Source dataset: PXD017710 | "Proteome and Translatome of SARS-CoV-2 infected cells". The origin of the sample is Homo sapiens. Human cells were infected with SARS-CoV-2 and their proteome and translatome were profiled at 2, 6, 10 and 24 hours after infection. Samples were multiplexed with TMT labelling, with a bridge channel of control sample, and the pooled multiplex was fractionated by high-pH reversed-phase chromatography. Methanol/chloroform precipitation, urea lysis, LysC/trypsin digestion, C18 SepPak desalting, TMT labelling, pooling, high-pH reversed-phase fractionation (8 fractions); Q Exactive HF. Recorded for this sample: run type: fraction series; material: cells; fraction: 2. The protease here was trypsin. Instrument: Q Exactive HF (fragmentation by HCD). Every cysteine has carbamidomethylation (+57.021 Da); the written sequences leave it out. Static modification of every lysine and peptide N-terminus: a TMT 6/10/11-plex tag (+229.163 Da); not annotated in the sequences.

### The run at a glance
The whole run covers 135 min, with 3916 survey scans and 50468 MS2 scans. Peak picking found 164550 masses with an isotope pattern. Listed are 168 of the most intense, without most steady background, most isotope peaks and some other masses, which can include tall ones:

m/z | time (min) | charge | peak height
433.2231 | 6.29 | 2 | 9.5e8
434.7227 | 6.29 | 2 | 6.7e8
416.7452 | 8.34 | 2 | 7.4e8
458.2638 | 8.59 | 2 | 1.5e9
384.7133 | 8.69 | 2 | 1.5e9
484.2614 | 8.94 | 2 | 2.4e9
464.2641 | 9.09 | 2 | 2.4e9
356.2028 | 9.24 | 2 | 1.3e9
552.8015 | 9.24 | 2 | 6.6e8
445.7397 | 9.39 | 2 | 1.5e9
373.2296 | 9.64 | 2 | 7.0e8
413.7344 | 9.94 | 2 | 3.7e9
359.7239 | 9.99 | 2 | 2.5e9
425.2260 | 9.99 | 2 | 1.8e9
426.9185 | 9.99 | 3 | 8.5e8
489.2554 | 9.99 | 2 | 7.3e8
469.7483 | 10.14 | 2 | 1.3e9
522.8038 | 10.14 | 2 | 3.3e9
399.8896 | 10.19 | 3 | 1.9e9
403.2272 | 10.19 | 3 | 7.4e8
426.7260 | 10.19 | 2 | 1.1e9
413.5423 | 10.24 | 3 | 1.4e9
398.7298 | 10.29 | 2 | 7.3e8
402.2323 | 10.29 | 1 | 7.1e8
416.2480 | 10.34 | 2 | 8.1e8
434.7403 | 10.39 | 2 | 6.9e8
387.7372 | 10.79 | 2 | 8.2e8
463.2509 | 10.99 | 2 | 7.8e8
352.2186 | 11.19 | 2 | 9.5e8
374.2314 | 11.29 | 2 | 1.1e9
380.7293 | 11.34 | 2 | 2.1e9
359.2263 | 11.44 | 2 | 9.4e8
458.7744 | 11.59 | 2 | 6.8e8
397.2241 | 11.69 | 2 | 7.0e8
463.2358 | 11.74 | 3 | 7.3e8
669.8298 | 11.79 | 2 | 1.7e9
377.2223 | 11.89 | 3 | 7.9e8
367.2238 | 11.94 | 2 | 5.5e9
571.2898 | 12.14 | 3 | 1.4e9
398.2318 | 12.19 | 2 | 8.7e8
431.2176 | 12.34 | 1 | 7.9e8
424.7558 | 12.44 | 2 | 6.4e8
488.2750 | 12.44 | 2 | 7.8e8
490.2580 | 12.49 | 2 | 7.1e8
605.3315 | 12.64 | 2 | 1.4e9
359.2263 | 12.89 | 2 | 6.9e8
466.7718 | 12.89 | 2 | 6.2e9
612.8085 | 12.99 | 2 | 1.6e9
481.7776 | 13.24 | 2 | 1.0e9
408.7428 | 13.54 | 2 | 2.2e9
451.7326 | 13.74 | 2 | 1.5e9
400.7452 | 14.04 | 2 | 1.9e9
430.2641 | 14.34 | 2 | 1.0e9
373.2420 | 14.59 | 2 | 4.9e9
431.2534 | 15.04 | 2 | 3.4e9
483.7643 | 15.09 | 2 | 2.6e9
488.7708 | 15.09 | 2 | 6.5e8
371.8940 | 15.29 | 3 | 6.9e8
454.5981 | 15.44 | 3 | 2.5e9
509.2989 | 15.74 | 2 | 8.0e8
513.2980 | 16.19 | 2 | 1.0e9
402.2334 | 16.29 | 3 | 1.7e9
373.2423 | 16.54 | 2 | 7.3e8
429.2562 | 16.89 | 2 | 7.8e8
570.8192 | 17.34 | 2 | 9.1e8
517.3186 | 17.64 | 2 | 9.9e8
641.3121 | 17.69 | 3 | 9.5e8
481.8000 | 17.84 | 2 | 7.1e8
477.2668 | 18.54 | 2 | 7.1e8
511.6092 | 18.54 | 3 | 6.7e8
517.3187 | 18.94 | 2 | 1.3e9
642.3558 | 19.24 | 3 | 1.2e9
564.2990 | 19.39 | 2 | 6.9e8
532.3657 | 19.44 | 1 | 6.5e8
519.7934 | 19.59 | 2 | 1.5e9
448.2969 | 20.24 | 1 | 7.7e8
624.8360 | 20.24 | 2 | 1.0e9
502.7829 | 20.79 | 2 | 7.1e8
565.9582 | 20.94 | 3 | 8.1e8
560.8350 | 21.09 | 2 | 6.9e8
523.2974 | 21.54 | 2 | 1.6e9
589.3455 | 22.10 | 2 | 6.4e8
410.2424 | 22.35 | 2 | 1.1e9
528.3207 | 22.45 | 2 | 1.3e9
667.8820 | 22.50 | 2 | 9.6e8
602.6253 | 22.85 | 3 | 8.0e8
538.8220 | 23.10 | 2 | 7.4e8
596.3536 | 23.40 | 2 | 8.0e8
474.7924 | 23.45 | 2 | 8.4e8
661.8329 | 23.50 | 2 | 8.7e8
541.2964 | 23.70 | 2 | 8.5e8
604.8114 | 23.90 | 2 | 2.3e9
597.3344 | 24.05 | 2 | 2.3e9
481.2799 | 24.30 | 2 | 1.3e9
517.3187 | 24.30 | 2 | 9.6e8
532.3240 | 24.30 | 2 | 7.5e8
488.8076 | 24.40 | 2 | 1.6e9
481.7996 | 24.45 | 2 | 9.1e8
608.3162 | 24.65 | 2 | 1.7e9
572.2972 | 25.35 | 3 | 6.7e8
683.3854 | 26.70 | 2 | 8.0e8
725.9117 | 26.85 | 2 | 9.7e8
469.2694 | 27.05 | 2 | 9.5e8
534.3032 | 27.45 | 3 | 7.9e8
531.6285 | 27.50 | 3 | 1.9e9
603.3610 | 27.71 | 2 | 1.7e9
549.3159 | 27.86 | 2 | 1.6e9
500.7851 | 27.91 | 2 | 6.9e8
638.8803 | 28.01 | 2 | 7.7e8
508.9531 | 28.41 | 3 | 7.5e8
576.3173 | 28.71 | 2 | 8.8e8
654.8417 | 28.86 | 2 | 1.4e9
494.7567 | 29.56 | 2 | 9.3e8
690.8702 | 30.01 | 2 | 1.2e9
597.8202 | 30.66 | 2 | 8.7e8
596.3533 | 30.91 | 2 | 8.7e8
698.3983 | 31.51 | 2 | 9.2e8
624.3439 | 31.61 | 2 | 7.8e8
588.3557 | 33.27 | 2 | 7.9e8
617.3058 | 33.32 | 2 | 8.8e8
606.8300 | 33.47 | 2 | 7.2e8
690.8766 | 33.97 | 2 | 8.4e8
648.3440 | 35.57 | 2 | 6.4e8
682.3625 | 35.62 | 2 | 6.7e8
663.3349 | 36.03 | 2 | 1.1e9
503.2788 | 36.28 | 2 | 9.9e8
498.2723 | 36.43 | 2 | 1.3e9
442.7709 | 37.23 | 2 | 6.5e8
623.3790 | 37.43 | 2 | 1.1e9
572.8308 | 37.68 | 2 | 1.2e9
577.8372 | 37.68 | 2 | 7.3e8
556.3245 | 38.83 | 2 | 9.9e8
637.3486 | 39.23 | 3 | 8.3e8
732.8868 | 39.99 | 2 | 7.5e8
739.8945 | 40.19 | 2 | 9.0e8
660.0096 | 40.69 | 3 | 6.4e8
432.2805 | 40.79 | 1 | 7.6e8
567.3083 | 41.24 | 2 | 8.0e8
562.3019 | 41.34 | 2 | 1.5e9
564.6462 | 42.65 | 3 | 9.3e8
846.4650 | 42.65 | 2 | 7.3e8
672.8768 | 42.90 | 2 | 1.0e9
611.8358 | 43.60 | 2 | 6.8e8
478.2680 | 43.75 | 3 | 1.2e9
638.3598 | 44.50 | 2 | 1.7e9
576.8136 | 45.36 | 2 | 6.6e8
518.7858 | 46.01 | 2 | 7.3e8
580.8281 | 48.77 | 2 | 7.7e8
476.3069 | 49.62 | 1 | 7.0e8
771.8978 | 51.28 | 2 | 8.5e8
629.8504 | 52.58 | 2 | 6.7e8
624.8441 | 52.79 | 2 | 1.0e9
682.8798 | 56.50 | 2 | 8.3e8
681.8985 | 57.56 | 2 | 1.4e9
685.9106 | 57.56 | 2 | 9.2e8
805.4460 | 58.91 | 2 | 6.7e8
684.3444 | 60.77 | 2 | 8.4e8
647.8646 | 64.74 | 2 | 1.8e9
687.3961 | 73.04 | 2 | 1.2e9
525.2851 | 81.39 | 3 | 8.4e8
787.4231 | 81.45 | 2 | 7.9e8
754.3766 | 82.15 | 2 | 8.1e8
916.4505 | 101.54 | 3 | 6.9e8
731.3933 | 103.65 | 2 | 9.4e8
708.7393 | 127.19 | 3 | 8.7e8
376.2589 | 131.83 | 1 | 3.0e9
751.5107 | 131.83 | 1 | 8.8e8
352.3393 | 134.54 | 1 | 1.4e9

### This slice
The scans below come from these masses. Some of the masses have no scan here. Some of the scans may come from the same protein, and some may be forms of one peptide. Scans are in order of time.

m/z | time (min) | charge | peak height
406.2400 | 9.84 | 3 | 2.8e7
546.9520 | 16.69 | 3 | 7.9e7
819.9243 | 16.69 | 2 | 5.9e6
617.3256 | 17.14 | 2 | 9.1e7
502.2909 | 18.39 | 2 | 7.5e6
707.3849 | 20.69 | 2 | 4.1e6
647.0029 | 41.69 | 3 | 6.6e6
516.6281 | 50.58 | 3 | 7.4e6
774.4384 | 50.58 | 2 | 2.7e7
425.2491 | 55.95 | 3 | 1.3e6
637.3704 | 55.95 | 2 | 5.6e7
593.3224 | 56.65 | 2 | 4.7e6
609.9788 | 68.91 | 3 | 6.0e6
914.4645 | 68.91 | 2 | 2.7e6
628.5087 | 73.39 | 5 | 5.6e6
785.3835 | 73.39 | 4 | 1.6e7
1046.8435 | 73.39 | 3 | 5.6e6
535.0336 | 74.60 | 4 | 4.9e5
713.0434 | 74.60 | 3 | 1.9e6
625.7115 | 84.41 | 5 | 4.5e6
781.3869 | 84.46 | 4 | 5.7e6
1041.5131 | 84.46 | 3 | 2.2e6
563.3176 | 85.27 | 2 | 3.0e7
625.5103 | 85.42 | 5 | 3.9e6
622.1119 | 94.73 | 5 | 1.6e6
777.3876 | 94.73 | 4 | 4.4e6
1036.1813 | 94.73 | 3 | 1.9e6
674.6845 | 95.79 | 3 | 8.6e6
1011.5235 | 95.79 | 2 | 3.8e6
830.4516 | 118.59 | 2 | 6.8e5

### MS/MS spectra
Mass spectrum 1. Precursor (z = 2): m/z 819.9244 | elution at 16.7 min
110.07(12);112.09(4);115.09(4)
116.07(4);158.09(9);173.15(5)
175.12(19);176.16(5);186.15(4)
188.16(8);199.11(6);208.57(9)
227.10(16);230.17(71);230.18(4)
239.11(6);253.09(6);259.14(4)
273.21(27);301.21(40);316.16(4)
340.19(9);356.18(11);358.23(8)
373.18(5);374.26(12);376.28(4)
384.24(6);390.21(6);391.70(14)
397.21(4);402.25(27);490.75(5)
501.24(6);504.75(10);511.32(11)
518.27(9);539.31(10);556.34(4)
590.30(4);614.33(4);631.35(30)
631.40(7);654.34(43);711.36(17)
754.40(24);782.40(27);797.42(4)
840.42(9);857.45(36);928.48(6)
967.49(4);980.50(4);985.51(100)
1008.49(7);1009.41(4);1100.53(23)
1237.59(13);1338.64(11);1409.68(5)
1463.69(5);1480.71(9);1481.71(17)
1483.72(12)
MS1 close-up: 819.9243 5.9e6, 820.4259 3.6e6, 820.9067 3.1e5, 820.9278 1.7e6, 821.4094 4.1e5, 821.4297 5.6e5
Interpretation: ATHDGAPELGAGGTR [99%]
Ion assignments: H immonium 110.07; R-NH3 immonium 112.09; y1-NH3 158.09; y1 175.12; int. PE-CO 199.11; int. PE 227.10; intact tag 230.17; int. TH 239.11; int. HD 253.09; y2-NH3 259.14; a1 273.21; b1 301.21; y3-NH3 316.16; int. PEL 340.19; y4-NH3 373.18; a2 374.26; b2-H2O 384.24; y4 390.21; int. PELG 397.21; b2 402.25; y6-NH3 501.24; b8++ 504.75; a3 511.32; y6 518.27; b3 539.31; y7-NH3 614.33; y7 631.35; b4 654.34; b5 711.36; a6 754.40; b6 782.40; y9-NH3 840.42; y9 857.45; y10 928.48; y11-H2O 967.49; a8 980.50; y11 985.51; b8 1008.49; y12 1100.53; y13 1237.59; y14 1338.64

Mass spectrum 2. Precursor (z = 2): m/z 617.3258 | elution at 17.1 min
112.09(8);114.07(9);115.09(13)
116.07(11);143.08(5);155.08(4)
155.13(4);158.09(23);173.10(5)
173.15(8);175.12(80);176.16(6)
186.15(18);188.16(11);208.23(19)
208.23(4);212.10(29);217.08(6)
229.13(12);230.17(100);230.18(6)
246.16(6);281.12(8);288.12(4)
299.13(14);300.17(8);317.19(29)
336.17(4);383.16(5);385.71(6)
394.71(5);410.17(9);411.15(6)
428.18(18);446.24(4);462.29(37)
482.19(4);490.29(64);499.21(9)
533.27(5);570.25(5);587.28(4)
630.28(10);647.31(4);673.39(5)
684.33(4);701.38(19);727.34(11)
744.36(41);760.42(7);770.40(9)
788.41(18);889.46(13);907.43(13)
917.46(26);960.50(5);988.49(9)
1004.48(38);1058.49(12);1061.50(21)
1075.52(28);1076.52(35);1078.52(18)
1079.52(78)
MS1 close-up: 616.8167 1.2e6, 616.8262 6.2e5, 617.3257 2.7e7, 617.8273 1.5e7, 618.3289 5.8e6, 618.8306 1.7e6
Interpretation: PYPNSEAAR [99%]
Ion assignments: R-NH3 immonium 112.09; int. AA-CO 115.09; int. AA 143.08; y1-NH3 158.09; y1 175.12; int. PN 212.10; int. SE 217.08; y2-NH3 229.13; intact tag 230.17; y2 246.16; int. PNS-H2O 281.12; int. SEA 288.12; int. PNS 299.13; y3-NH3 300.17; y3 317.19; int. PNSE 428.18; y4 446.24; a2 462.29; b2 490.29; int. PNSEA 499.21; y5 533.27; int. PNSEAA 570.25; y6-NH3 630.28; y6 647.31; a4 673.39; b4 701.38; y7-NH3 727.34; y7 744.36; a5 760.42; b5-H2O 770.40; b5 788.41; a6 889.46; y8 907.43; b6 917.46; a7 960.50; b7 988.49

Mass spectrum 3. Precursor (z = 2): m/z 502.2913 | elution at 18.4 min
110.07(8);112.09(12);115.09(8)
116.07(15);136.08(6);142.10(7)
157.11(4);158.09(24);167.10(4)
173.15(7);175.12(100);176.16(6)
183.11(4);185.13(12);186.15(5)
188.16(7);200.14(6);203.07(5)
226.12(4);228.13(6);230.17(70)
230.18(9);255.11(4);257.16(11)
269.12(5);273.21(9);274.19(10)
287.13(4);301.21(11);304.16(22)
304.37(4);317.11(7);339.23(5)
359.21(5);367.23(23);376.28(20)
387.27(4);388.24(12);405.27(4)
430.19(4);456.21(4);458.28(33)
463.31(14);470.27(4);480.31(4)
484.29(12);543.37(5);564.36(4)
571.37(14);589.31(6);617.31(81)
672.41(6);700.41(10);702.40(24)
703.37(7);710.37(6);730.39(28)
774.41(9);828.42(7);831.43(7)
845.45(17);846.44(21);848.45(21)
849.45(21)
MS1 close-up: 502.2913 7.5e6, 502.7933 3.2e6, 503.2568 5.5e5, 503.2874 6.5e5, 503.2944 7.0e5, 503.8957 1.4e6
Interpretation: ASDNLVR [95%]
Ion assignments: R-NH3 immonium 112.09; y1-H2O 157.11; y1-NH3 158.09; y1 175.12; intact tag 230.17; y2-NH3 257.16; a1 273.21; y2 274.19; b1 301.21; int. SDN 317.11; y3 387.27; b2 388.24; int. SDNL 430.19; y4-NH3 484.29; a4 589.31; b4 617.31; a5 702.40; y6 703.37; b5 730.39

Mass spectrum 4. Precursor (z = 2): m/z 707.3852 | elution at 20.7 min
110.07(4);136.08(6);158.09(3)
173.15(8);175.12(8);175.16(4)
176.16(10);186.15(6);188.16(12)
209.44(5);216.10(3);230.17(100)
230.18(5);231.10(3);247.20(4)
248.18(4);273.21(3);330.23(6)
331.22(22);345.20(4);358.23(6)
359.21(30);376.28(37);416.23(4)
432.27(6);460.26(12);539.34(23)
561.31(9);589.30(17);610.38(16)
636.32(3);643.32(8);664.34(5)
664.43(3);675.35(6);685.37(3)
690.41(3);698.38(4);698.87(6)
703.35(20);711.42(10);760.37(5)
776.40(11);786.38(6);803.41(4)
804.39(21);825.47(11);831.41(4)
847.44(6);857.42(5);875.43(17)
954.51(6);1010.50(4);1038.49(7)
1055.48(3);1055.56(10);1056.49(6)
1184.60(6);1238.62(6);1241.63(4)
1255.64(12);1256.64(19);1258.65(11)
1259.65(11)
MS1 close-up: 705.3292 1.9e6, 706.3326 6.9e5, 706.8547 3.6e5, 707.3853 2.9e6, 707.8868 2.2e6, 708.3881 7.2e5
Interpretation: ETENTAYK [99%]
Ion assignments: Y immonium 136.08; int. NT 216.10; intact tag 230.17; int. TE 231.10; a1 331.22; b1 359.21; y1 376.28; a2 432.27; b2 460.26; y2 539.34; a3 561.31; b3 589.30; y3 610.38; a4 675.35; precursor-H2O++ 698.38; precursor-NH3++ 698.87; b4 703.35; y4 711.42; a5 776.40; b5-H2O 786.38; b5 804.39; y5 825.47; a6 847.44; b6-H2O 857.42; b6 875.43; y6 954.51; a7 1010.50; b7 1038.49; y7 1055.56

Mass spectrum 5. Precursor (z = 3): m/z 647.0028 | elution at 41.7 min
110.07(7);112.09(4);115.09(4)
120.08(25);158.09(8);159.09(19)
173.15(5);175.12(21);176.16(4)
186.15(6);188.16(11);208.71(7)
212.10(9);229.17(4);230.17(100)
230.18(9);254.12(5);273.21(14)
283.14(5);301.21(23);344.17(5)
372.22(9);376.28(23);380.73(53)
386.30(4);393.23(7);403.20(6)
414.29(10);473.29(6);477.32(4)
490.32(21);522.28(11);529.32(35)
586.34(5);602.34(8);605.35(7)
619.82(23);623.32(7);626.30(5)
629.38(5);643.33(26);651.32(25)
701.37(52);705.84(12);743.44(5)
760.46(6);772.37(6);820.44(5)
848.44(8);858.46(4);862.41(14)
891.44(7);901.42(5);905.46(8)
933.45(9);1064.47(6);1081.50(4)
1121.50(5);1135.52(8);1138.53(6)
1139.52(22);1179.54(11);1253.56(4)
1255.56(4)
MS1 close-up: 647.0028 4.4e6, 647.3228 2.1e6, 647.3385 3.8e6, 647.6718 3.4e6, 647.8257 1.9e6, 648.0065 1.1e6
Interpretation: ALDGDFSEDNRNK [99%]
Ion assignments: R-NH3 immonium 112.09; F immonium 120.08; intact tag 230.17; a1 273.21; b1 301.21; y4-NH3++ 372.22; y1 376.28; y4++ 380.73; a2 386.30; b2 414.29; y2-NH3 473.29; y2 490.32; b3 529.32; b4 586.34; y8++ 619.82; b5 701.37; y10++ 705.84; y4-NH3 743.44; y4 760.46; a6 820.44; b6 848.44; y5-NH3 858.46; b9 1179.54

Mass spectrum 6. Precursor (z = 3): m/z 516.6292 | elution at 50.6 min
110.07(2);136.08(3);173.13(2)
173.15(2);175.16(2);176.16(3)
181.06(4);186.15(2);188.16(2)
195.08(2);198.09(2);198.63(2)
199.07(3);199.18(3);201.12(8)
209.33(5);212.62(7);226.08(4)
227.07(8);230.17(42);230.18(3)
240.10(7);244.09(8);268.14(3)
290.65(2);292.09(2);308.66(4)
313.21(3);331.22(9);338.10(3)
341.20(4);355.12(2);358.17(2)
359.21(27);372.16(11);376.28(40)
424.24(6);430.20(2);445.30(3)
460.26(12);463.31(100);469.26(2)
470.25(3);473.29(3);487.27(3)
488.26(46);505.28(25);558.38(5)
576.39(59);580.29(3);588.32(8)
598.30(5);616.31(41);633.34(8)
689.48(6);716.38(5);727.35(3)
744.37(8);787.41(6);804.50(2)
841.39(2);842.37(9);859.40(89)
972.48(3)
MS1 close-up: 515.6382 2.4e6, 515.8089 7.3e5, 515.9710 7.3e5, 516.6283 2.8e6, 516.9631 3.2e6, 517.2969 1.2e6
Interpretation: EEQQDILSK [99%]
Ion assignments: int. LS-CO 173.13; int. LS 201.12; intact tag 230.17; int. QD 244.09; a1 331.22; b1 359.21; y1 376.28; y2-H2O 445.30; a2 460.26; y2 463.31; b2-H2O 470.25; b2 488.26; y3-H2O 558.38; y3 576.39; a3 588.32; b3-H2O 598.30; b3 616.31; y4 689.48; a4 716.38; b4-NH3 727.35; b4 744.37; y5 804.50; b5-H2O 841.39; b5-NH3 842.37; b5 859.40; b6 972.48

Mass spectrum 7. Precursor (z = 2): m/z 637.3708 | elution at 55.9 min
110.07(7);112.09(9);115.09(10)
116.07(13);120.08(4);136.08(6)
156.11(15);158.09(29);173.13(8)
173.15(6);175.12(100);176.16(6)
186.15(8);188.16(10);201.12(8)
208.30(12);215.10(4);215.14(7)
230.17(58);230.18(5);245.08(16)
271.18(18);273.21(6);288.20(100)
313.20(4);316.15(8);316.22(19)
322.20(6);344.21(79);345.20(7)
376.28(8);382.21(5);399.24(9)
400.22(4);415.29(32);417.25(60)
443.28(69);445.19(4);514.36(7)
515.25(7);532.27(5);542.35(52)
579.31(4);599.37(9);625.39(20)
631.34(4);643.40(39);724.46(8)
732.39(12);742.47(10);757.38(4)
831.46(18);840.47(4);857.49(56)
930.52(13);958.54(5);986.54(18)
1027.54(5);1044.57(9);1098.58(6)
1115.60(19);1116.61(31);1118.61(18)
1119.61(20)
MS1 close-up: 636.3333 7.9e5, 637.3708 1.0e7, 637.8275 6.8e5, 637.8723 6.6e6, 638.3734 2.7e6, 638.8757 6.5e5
Interpretation: NVVTVDELR [99%]
Ion assignments: R-NH3 immonium 112.09; y1-NH3 158.09; int. VT-CO 173.13; y1 175.12; int. VT 201.12; int. VD 215.10; intact tag 230.17; int. DE 245.08; y2-NH3 271.18; y2 288.20; int. TVD 316.15; a1 316.22; b1 344.21; y3-H2O 399.24; y3-NH3 400.22; a2 415.29; y3 417.25; b2 443.28; int. TVDE 445.19; a3 514.36; y4-NH3 515.25; y4 532.27; b3 542.35; b4-H2O 625.39; y5 631.34; b4 643.40; b5-H2O 724.46; y6 732.39; b5 742.47; y7 831.46; b6-NH3 840.47; b6 857.49; y8 930.52; a7 958.54; b7 986.54

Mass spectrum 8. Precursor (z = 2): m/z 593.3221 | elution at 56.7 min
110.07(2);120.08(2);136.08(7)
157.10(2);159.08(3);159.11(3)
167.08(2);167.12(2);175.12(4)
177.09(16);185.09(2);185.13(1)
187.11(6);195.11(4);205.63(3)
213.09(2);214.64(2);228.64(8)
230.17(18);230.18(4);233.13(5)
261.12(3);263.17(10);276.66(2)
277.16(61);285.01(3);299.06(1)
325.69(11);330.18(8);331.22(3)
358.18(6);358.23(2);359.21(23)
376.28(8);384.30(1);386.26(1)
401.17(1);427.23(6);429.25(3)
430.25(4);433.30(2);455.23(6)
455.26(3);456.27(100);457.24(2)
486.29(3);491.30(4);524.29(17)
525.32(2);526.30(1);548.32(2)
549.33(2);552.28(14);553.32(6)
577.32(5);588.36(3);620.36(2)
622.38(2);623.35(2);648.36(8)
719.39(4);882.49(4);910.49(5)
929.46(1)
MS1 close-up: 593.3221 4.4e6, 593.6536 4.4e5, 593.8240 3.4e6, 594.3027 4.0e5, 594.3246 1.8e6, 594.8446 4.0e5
Interpretation: EPPPPYVSA [98%]
Ion assignments: Y immonium 136.08; y2-H2O 159.08; y2 177.09; intact tag 230.17; a1 331.22; int. PPY 358.18; b1 359.21; int. PPPY 455.23; b2 456.27; int. PPYV 457.24; a3 525.32; int. PPPPY 552.28; b3 553.32; a6 882.49; b6 910.49

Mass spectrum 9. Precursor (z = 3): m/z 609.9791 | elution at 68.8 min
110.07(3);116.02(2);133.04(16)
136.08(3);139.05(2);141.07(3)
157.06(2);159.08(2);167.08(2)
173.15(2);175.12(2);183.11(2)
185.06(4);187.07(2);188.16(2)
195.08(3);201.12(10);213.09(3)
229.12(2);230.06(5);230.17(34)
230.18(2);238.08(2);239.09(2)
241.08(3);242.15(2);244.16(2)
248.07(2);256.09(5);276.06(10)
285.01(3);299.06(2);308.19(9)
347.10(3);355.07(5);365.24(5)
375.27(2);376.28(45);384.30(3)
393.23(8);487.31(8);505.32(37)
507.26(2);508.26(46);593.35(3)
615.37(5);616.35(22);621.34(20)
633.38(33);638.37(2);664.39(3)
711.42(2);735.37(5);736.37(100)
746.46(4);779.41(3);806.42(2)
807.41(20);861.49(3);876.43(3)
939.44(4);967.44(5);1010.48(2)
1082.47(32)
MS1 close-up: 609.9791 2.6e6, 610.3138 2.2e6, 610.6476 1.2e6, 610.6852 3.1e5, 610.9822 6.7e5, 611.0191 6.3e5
Interpretation: YDLDACDIQEK [99%]
Ion assignments: C(cam) immonium 133.04; Y immonium 136.08; int. DA-CO 159.08; int. DA 187.07; int. DL-CO 201.12; int. DL 229.12; intact tag 230.17; int. IQ 242.15; y2-H2O++ 244.16; int. CD-CO 248.07; int. CD 276.06; y3-H2O++ 308.19; int. DAC 347.10; a1 365.24; y1 376.28; b1 393.23; y2-H2O 487.31; y2 505.32; b2 508.26; a3 593.35; y3-H2O 615.37; y3-NH3 616.35; b3 621.34; y3 633.38; b4 736.37; y4 746.46; a5 779.41; b5 807.41; y5 861.49; a6 939.44; b6 967.44; b7 1082.47

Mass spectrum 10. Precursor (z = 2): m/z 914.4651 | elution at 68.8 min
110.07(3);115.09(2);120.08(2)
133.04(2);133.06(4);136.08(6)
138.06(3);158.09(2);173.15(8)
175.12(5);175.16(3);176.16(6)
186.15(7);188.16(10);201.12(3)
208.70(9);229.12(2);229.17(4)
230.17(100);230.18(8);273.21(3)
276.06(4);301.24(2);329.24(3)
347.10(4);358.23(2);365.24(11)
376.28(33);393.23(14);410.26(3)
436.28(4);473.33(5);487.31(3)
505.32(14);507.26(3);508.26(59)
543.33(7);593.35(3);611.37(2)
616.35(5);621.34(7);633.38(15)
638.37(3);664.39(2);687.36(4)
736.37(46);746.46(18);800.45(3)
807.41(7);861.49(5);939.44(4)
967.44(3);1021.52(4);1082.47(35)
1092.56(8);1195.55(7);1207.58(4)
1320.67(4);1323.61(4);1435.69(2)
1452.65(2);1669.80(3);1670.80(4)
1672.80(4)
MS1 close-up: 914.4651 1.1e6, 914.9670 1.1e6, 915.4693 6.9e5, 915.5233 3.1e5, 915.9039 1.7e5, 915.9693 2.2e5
Same neutral mass as scan 9, in a different charge state and at about the same time. Shared peaks include scan 9's b5, b6, b7, y1, y2, y3, y4 and y5.
Interpretation: YDLDACDIQEK [99%]
Ion assignments: C(cam) immonium 133.04; Y immonium 136.08; int. DL-CO 201.12; int. DL 229.12; intact tag 230.17; int. CD 276.06; int. DAC 347.10; a1 365.24; y1 376.28; b1 393.23; y2-H2O 487.31; y2 505.32; b2 508.26; a3 593.35; y3-NH3 616.35; b3 621.34; y3 633.38; b4 736.37; y4 746.46; b5 807.41; y5 861.49; a6 939.44; b6 967.44; y6 1021.52; b7 1082.47; y7 1092.56; b8 1195.55; y8 1207.58; y9 1320.67; b9 1323.61; y10 1435.69; b10 1452.65

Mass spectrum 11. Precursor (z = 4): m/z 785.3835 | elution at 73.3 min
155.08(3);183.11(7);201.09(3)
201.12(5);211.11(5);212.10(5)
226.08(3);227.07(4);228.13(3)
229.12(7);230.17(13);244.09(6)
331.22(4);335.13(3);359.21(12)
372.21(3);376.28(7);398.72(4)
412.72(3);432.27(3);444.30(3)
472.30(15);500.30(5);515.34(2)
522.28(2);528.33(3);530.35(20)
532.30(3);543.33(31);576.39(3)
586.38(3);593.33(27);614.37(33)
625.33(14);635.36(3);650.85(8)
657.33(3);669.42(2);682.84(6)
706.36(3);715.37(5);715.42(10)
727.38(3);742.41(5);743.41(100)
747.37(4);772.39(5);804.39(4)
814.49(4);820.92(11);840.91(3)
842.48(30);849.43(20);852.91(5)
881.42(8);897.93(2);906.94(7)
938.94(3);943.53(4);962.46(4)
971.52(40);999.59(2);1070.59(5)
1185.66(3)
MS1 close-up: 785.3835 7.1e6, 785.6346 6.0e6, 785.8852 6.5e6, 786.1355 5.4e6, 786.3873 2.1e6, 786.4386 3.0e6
Interpretation: ELAAEVEVQDGPNEDGEM(ox)FM(ox)RPGK [90%]
Ion assignments: int. GP 155.08; int. AE 201.09; int. EV-CO 201.12; int. EV-H2O 211.11; int. PN 212.10; int. VQ 228.13; int. EV 229.12; intact tag 230.17; int. QD 244.09; a1 331.22; b1 359.21; y1 376.28; a2 444.30; b2 472.30; a3 515.34; y3 530.35; b3 543.33; a4 586.38; b4 614.37; y9-CH4SO++ 625.33; y9++ 657.33; y4-NH3 669.42; a5 715.42; b5 743.41; a6 814.49; b6 842.48; a7 943.53; b7 971.52; b8 1070.59

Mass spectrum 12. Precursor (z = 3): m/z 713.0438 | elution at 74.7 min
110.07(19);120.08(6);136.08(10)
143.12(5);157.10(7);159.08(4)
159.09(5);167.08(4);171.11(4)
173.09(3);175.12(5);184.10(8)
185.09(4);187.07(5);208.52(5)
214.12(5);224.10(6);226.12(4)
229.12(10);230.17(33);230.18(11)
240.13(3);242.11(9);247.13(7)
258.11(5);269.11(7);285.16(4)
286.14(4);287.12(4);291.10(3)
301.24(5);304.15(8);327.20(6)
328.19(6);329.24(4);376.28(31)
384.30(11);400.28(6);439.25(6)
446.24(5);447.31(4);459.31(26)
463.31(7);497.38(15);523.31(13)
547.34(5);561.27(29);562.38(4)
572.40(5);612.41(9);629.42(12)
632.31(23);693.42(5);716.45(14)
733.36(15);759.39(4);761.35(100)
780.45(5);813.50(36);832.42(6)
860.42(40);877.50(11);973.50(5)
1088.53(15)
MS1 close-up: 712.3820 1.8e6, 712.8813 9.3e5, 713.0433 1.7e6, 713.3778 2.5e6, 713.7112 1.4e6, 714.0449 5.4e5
Interpretation: SEDAEVLDATPSGIM(ox)K [99%]
Ion assignments: int. GI-CO 143.12; int. PS-CO 157.10; int. DA-CO 159.08; int. PS-H2O 167.08; int. GI 171.11; int. AT 173.09; int. PS 185.09; int. DA 187.07; int. PSG-H2O 224.10; int. EV 229.12; intact tag 230.17; int. PSG 242.11; int. TPS 286.14; int. VLD 328.19; y1 376.28; y6++ 439.25; b2 446.24; y2-CH4SO 459.31; y2 523.31; b3 561.27; y3-CH4SO 572.40; y4-CH4SO 629.42; b4 632.31; y4 693.42; y5-CH4SO 716.45; a5 733.36; b5 761.35; y5 780.45; y6-CH4SO 813.50; a6 832.42; b6 860.42; y6 877.50; b7 973.50; b8 1088.53

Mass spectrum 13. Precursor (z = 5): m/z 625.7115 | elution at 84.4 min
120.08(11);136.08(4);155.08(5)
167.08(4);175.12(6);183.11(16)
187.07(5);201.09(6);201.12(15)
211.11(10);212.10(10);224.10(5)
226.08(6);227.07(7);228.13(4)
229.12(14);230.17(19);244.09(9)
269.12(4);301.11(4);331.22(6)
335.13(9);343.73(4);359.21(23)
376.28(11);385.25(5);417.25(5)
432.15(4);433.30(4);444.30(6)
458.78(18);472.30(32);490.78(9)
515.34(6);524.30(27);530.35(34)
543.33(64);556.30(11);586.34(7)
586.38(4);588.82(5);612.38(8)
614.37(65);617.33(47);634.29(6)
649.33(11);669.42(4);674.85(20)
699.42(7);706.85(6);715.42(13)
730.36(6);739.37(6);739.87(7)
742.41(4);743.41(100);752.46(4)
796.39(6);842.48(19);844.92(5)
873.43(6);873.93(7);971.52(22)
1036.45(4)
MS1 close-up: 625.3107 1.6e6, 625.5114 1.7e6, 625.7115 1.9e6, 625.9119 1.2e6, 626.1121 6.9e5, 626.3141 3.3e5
Interpretation: ELAAEVEVQDGPNEDGEMFM(ox)RPGK isolated at M+2 [95%]
Ion assignments: F immonium 120.08; int. GP 155.08; int. GE 187.07; int. AE 201.09; int. EV-CO 201.12; int. EV-H2O 211.11; int. PN 212.10; int. VQ 228.13; int. EV 229.12; intact tag 230.17; int. QD 244.09; int. GPN 269.12; int. QDG 301.11; a1 331.22; y4++ 343.73; b1 359.21; y1 376.28; y5-CH4SO++ 385.25; y5++ 417.25; y2 433.30; a2 444.30; y6-CH4SO++ 458.78; b2 472.30; y6++ 490.78; a3 515.34; y7-CH4SO++ 524.30; y3 530.35; b3 543.33; y7++ 556.30; a4 586.38; b4 614.37; y9-CH4SO++ 617.33; y9++ 649.33; y4-NH3 669.42; y10-CH4SO++ 674.85; y10++ 706.85; a5 715.42; b5 743.41; b6 842.48; b7 971.52

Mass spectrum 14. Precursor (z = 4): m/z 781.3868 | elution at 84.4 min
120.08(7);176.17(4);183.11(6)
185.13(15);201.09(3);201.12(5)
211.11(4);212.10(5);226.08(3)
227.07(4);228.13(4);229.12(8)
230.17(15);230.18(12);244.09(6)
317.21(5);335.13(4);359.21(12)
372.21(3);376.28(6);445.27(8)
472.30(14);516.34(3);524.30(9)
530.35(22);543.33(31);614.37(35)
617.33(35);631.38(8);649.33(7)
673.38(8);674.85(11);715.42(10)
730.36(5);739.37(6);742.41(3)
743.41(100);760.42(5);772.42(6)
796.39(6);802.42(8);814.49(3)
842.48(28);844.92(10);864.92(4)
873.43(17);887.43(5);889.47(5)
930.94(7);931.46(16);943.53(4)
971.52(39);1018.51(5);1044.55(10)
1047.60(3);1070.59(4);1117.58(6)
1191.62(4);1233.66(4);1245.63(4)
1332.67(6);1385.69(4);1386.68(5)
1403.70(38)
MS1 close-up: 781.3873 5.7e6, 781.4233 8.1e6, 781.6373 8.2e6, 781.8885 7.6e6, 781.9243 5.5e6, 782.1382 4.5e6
Interpretation: ELAAEVEVQDGPNEDGEMFM(ox)RPGK [50%] or ELAAEVEVQDGPNEDGEM(ox)FMRPGK [40%]
Ion assignments, taking the likeliest candidate: F immonium 120.08; int. LA 185.13; int. AE 201.09; int. EV-CO 201.12; int. EV-H2O 211.11; int. PN 212.10; int. VQ 228.13; int. EV 229.12; intact tag 230.17; int. QD 244.09; b1 359.21; y1 376.28; b2 472.30; y3 530.35; b3 543.33; b4 614.37; y9-CH4SO++ 617.33; y9++ 649.33; a5 715.42; b5 743.41; a6 814.49; b6 842.48; a7 943.53; b7 971.52; y7-CH4SO 1047.60; b8 1070.59; y9-CH4SO 1233.66

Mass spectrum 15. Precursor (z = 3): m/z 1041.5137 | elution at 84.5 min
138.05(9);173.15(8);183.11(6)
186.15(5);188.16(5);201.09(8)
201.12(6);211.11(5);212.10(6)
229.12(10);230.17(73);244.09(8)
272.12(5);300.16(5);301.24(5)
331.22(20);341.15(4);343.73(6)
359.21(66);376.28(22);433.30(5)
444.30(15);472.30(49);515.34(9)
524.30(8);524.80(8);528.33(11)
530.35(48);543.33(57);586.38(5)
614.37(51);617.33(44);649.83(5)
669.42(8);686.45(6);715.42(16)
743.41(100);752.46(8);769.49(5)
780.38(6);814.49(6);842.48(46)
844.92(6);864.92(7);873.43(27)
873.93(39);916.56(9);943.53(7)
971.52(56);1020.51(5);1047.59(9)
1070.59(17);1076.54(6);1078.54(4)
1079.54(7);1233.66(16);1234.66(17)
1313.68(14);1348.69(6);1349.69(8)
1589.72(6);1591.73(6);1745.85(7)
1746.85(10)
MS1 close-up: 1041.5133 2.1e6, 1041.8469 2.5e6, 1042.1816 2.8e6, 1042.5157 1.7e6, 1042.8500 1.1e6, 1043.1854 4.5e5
Relative to scan 11, the neutral mass is about 15.99 Da lighter. The peaks in common include that scan's b3, b4, b5, b6, b7, b8, y1 and y3.
Interpretation: ELAAEVEVQDGPNEDGEM(ox)FMRPGK [60%] or ELAAEVEVQDGPNEDGEMFM(ox)RPGK [40%]
Ion assignments, taking the likeliest candidate: int. AE 201.09; int. EV-CO 201.12; int. EV-H2O 211.11; int. PN 212.10; int. EV 229.12; intact tag 230.17; int. QD 244.09; int. AAE 272.12; int. AEV 300.16; a1 331.22; int. PNE 341.15; y4++ 343.73; b1 359.21; y1 376.28; y2 433.30; a2 444.30; b2 472.30; a3 515.34; y3 530.35; b3 543.33; a4 586.38; b4 614.37; y4-NH3 669.42; y4 686.45; a5 715.42; b5 743.41; a6 814.49; b6 842.48; a7 943.53; b7 971.52; y7-CH4SO 1047.59; b8 1070.59; y9-CH4SO 1233.66; y9-CH4SO iso1 1234.66; b10 1313.68; y10-CH4SO 1348.69; y10-CH4SO iso1 1349.69; y14-CH4SO 1745.85; y14-CH4SO iso1 1746.85

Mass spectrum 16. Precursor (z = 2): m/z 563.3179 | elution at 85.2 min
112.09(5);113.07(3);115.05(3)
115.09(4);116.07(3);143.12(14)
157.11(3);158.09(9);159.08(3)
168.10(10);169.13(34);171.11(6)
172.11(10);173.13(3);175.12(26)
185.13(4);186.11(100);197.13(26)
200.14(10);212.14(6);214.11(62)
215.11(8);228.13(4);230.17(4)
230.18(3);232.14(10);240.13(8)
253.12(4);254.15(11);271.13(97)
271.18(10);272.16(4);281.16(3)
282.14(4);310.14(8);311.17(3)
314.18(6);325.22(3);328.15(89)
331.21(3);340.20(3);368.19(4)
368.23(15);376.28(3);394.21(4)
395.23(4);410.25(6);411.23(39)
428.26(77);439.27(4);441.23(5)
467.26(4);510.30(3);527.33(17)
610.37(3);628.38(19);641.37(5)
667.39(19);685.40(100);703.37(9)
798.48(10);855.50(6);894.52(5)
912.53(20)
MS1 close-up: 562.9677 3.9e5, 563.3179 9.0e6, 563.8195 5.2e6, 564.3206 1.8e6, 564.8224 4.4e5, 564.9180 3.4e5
Interpretation: none found

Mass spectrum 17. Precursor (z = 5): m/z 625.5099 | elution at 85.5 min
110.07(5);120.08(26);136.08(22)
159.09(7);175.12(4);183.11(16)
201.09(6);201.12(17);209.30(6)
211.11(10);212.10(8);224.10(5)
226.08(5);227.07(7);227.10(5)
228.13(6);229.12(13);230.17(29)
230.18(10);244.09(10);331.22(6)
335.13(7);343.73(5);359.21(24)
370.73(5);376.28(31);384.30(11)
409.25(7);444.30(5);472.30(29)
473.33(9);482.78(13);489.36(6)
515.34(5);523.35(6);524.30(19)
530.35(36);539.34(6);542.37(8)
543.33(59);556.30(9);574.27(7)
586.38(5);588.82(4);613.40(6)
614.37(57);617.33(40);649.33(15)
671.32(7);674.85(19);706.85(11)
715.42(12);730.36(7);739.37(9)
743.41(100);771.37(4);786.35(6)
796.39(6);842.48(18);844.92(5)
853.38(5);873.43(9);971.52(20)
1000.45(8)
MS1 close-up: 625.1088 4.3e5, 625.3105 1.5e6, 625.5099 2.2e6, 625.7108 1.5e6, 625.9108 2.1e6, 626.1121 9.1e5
Interpretation: ELAAEVEVQDGPNEDGEM(ox)FMRPGK isolated at M+1 [90%] or ELAAEVEVQDGPNEDGEMFM(ox)RPGK isolated at M+1 [5%]
Ion assignments, taking the likeliest candidate: F immonium 120.08; int. AE 201.09; int. EV-CO 201.12; int. EV-H2O 211.11; int. PN 212.10; int. VQ 228.13; int. EV 229.12; intact tag 230.17; int. QD 244.09; a1 331.22; y4++ 343.73; b1 359.21; y1 376.28; y5++ 409.25; a2 444.30; b2 472.30; y6++ 482.78; a3 515.34; y7-CH4SO++ 524.30; y3 530.35; b3 543.33; y7++ 556.30; a4 586.38; b4 614.37; y9-CH4SO++ 617.33; y9++ 649.33; y10-CH4SO++ 674.85; y10++ 706.85; a5 715.42; y11-CH4SO++ 739.37; b5 743.41; y11++ 771.37; b6 842.48; b7 971.52

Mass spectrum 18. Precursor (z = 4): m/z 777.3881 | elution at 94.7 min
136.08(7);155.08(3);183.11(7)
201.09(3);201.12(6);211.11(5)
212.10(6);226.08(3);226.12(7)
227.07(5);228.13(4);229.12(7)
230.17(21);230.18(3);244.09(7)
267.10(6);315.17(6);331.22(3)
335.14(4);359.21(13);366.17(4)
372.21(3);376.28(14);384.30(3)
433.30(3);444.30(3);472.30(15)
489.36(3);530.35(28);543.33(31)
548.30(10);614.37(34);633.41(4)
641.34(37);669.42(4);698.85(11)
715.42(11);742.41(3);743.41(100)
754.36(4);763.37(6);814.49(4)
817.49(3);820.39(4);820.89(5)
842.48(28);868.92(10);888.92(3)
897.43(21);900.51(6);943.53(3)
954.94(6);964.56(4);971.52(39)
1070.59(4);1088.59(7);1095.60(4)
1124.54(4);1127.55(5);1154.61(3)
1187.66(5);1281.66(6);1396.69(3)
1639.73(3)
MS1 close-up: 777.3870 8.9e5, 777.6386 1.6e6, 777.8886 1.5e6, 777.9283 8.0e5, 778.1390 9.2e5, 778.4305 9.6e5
Against scan 11, this peptide measures about 31.98 Da lighter. Shared peaks include that scan's b3, b4, b5, b6, b7, b8, y1 and y3. Moved by the same mass, divided by the ion's charge: scan 11's y9++ to 641.34.
Interpretation: ELAAEVEVQDGPNEDGEMFMRPGK [99%]
Ion assignments: int. GP 155.08; int. AE 201.09; int. EV-CO 201.12; int. EV-H2O 211.11; int. PN 212.10; int. VQ 228.13; int. EV 229.12; intact tag 230.17; int. QD 244.09; a1 331.22; b1 359.21; y1 376.28; y2 433.30; a2 444.30; b2 472.30; y3 530.35; b3 543.33; y7++ 548.30; b4 614.37; y9++ 641.34; y4-NH3 669.42; y10++ 698.85; a5 715.42; b5 743.41; y11-H2O++ 754.36; y11++ 763.37; a6 814.49; y5 817.49; y12++ 820.39; y12++ iso1 820.89; b6 842.48; y13++ 868.92; y14-NH3++ 888.92; y14++ 897.43; a7 943.53; y15++ 954.94; y6 964.56; b7 971.52; b8 1070.59; y7 1095.60; y9 1281.66; y10 1396.69

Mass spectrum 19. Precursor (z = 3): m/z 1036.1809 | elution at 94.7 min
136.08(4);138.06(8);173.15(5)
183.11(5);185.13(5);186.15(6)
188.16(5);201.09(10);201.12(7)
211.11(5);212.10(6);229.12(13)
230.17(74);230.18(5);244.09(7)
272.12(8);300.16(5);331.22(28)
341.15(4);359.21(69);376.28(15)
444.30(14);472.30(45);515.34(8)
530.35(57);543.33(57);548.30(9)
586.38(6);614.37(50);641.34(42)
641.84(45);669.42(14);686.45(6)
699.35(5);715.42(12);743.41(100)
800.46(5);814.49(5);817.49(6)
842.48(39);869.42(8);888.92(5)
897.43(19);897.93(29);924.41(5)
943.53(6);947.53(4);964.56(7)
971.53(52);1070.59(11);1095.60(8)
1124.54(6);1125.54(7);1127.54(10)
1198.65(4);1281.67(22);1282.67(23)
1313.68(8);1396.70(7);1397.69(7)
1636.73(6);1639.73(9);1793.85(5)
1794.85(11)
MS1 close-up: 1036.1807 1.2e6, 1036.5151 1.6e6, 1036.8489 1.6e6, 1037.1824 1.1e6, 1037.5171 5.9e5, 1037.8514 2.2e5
Same neutral mass as scan 18, in a different charge state and at about the same time. Recurring here: scan 18's y5, y6, y7, y7++, y9, y9++, y10 and y14++.
Interpretation: ELAAEVEVQDGPNEDGEMFMRPGK [99%]
Ion assignments: int. LA 185.13; int. AE 201.09; int. EV-CO 201.12; int. EV-H2O 211.11; int. PN 212.10; int. EV 229.12; intact tag 230.17; int. QD 244.09; int. AAE 272.12; int. AEV 300.16; a1 331.22; int. PNE 341.15; b1 359.21; y1 376.28; a2 444.30; b2 472.30; a3 515.34; y3 530.35; b3 543.33; y7++ 548.30; a4 586.38; b4 614.37; y9++ 641.34; y9++ iso1 641.84; y4-NH3 669.42; y4 686.45; a5 715.42; b5 743.41; y5-NH3 800.46; a6 814.49; y5 817.49; b6 842.48; y14-NH3++ 888.92; y14++ 897.43; y14++ iso1 897.93; a7 943.53; y6-NH3 947.53; y6 964.56; b7 971.53; b8 1070.59; y7 1095.60; b9 1198.65; y9 1281.67; y9 iso1 1282.67; b10 1313.68; y10 1396.70; y10 iso1 1397.69; y14 1793.85

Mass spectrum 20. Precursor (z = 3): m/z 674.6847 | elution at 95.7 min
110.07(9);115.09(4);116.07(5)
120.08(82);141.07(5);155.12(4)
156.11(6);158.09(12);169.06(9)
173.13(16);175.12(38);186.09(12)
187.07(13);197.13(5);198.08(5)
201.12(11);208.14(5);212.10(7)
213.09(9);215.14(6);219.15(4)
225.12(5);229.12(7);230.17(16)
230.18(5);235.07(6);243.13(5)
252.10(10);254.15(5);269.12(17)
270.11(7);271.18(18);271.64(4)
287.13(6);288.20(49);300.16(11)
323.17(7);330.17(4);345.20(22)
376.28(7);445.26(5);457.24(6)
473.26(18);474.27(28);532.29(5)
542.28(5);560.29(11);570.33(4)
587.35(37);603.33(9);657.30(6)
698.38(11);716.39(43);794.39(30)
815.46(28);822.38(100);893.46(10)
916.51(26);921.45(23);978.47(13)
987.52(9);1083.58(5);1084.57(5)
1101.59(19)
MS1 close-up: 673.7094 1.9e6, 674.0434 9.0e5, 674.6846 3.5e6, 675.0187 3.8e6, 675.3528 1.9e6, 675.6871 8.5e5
Interpretation: DQSDFVGQTVELGELR [99%]
Ion assignments: F immonium 120.08; y1-NH3 158.09; int. GE-H2O 169.06; int. TV-CO 173.13; y1 175.12; int. GQ 186.09; int. GE 187.07; int. TV 201.12; int. EL-CO 215.14; int. EL-H2O 225.12; int. VE 229.12; intact tag 230.17; int. EL 243.13; int. GQT-H2O 269.12; y2-NH3 271.18; int. GQT 287.13; y2 288.20; int. ELG 300.16; int. TVE 330.17; b1 345.20; a2 445.26; y4-NH3 457.24; b2 473.26; y4 474.27; a3 532.29; b3-H2O 542.28; b3 560.29; y5-NH3 570.33; y5 587.35; b4-H2O 657.30; y6-H2O 698.38; y6 716.39; a5 794.39; y7 815.46; b5 822.38; a6 893.46; y8 916.51; b6 921.45; b7 978.47; y10-H2O 1083.58; y10-NH3 1084.57; y10 1101.59

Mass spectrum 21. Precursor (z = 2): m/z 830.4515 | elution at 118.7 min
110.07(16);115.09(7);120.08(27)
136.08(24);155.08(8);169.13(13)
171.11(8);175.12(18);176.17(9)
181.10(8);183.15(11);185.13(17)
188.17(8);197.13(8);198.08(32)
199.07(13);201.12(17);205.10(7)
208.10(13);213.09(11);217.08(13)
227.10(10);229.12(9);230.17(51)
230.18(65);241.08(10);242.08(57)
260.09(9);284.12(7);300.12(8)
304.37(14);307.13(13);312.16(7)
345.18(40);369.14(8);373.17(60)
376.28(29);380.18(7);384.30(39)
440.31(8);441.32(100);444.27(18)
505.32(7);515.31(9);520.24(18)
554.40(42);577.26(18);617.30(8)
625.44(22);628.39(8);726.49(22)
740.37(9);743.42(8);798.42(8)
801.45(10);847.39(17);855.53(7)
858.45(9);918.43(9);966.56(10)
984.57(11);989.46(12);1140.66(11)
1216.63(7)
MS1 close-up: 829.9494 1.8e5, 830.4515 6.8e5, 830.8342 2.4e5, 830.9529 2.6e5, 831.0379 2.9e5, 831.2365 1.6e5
Interpretation: none found

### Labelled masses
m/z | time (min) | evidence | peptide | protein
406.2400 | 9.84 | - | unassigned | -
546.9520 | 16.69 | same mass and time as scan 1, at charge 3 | ATHDGAPELGAGGTR | HDHD5
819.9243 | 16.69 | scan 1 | ATHDGAPELGAGGTR | HDHD5
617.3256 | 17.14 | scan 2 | PYPNSEAAR | CYC1
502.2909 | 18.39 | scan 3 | ASDNLVR | TLN2
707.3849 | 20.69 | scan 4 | ETENTAYK | WDR44
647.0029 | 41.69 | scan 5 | ALDGDFSEDNRNK | TLN2
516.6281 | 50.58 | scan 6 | EEQQDILSK | GAK
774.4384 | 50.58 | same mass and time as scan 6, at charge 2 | EEQQDILSK | GAK
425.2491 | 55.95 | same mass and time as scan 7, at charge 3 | NVVTVDELR | HDHD5
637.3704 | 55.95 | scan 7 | NVVTVDELR | HDHD5
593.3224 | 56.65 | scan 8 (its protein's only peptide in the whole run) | EPPPPYVSA | LAPTM4B (rests on one peptide)
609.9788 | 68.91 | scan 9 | YDLDACDIQEK | GAK
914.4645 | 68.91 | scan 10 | YDLDACDIQEK | GAK
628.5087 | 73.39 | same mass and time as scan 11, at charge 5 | ELAAEVEVQDGPNEDGEM(ox)FM(ox)RPGK | CYC1
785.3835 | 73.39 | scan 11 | ELAAEVEVQDGPNEDGEM(ox)FM(ox)RPGK | CYC1
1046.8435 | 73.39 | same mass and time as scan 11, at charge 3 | ELAAEVEVQDGPNEDGEM(ox)FM(ox)RPGK | CYC1
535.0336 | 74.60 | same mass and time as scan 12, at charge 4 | SEDAEVLDATPSGIM(ox)K | WDR44
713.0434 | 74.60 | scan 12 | SEDAEVLDATPSGIM(ox)K | WDR44
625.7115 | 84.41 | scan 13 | ELAAEVEVQDGPNEDGEMFM(ox)RPGK isolated at M+2 | CYC1
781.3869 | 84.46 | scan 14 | ELAAEVEVQDGPNEDGEMFM(ox)RPGK (site uncertain) | CYC1
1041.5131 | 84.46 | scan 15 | ELAAEVEVQDGPNEDGEM(ox)FMRPGK (site uncertain) | CYC1
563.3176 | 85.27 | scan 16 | unassigned | -
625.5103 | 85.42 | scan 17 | ELAAEVEVQDGPNEDGEM(ox)FMRPGK isolated at M+1 (site uncertain) | CYC1
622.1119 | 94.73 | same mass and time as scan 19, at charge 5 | ELAAEVEVQDGPNEDGEMFMRPGK | CYC1
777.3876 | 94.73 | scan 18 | ELAAEVEVQDGPNEDGEMFMRPGK | CYC1
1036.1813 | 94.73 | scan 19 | ELAAEVEVQDGPNEDGEMFMRPGK | CYC1
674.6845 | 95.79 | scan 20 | DQSDFVGQTVELGELR | GAK
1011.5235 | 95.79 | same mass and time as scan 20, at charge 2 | DQSDFVGQTVELGELR | GAK
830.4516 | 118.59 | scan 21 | unassigned | -

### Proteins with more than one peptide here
- Scans 1 and 7: 2 peptides of Haloacid dehalogenase-like hydrolase domain-containing 5 (HDHD5, Q9BXW7). These scans cover residues 153-161 and 332-346 of its 423 residues.
- Scans 2, 11, 13, 14, 15, 17, 18 and 19: 2 peptides of Cytochrome c1, heme protein, mitochondrial (CYC1, P08574). These scans cover residues 147-170 and 178-186 of its 325 residues.
- Scans 3 and 5: 2 peptides of Talin-2 (TLN2, Q9Y4G6). These scans cover residues 1547-1559 and 2467-2473 of its 2542 residues.
- Scans 4 and 12: 2 peptides of WD repeat-containing protein 44 (WDR44, Q5JSH3). These scans cover residues 38-45 and 871-886 of its 913 residues.
- Scans 6, 9, 10 and 20: 3 peptides of Cyclin-G-associated kinase (GAK, O14976). These scans cover residues 24-39, 686-696 and 740-748 of its 1311 residues.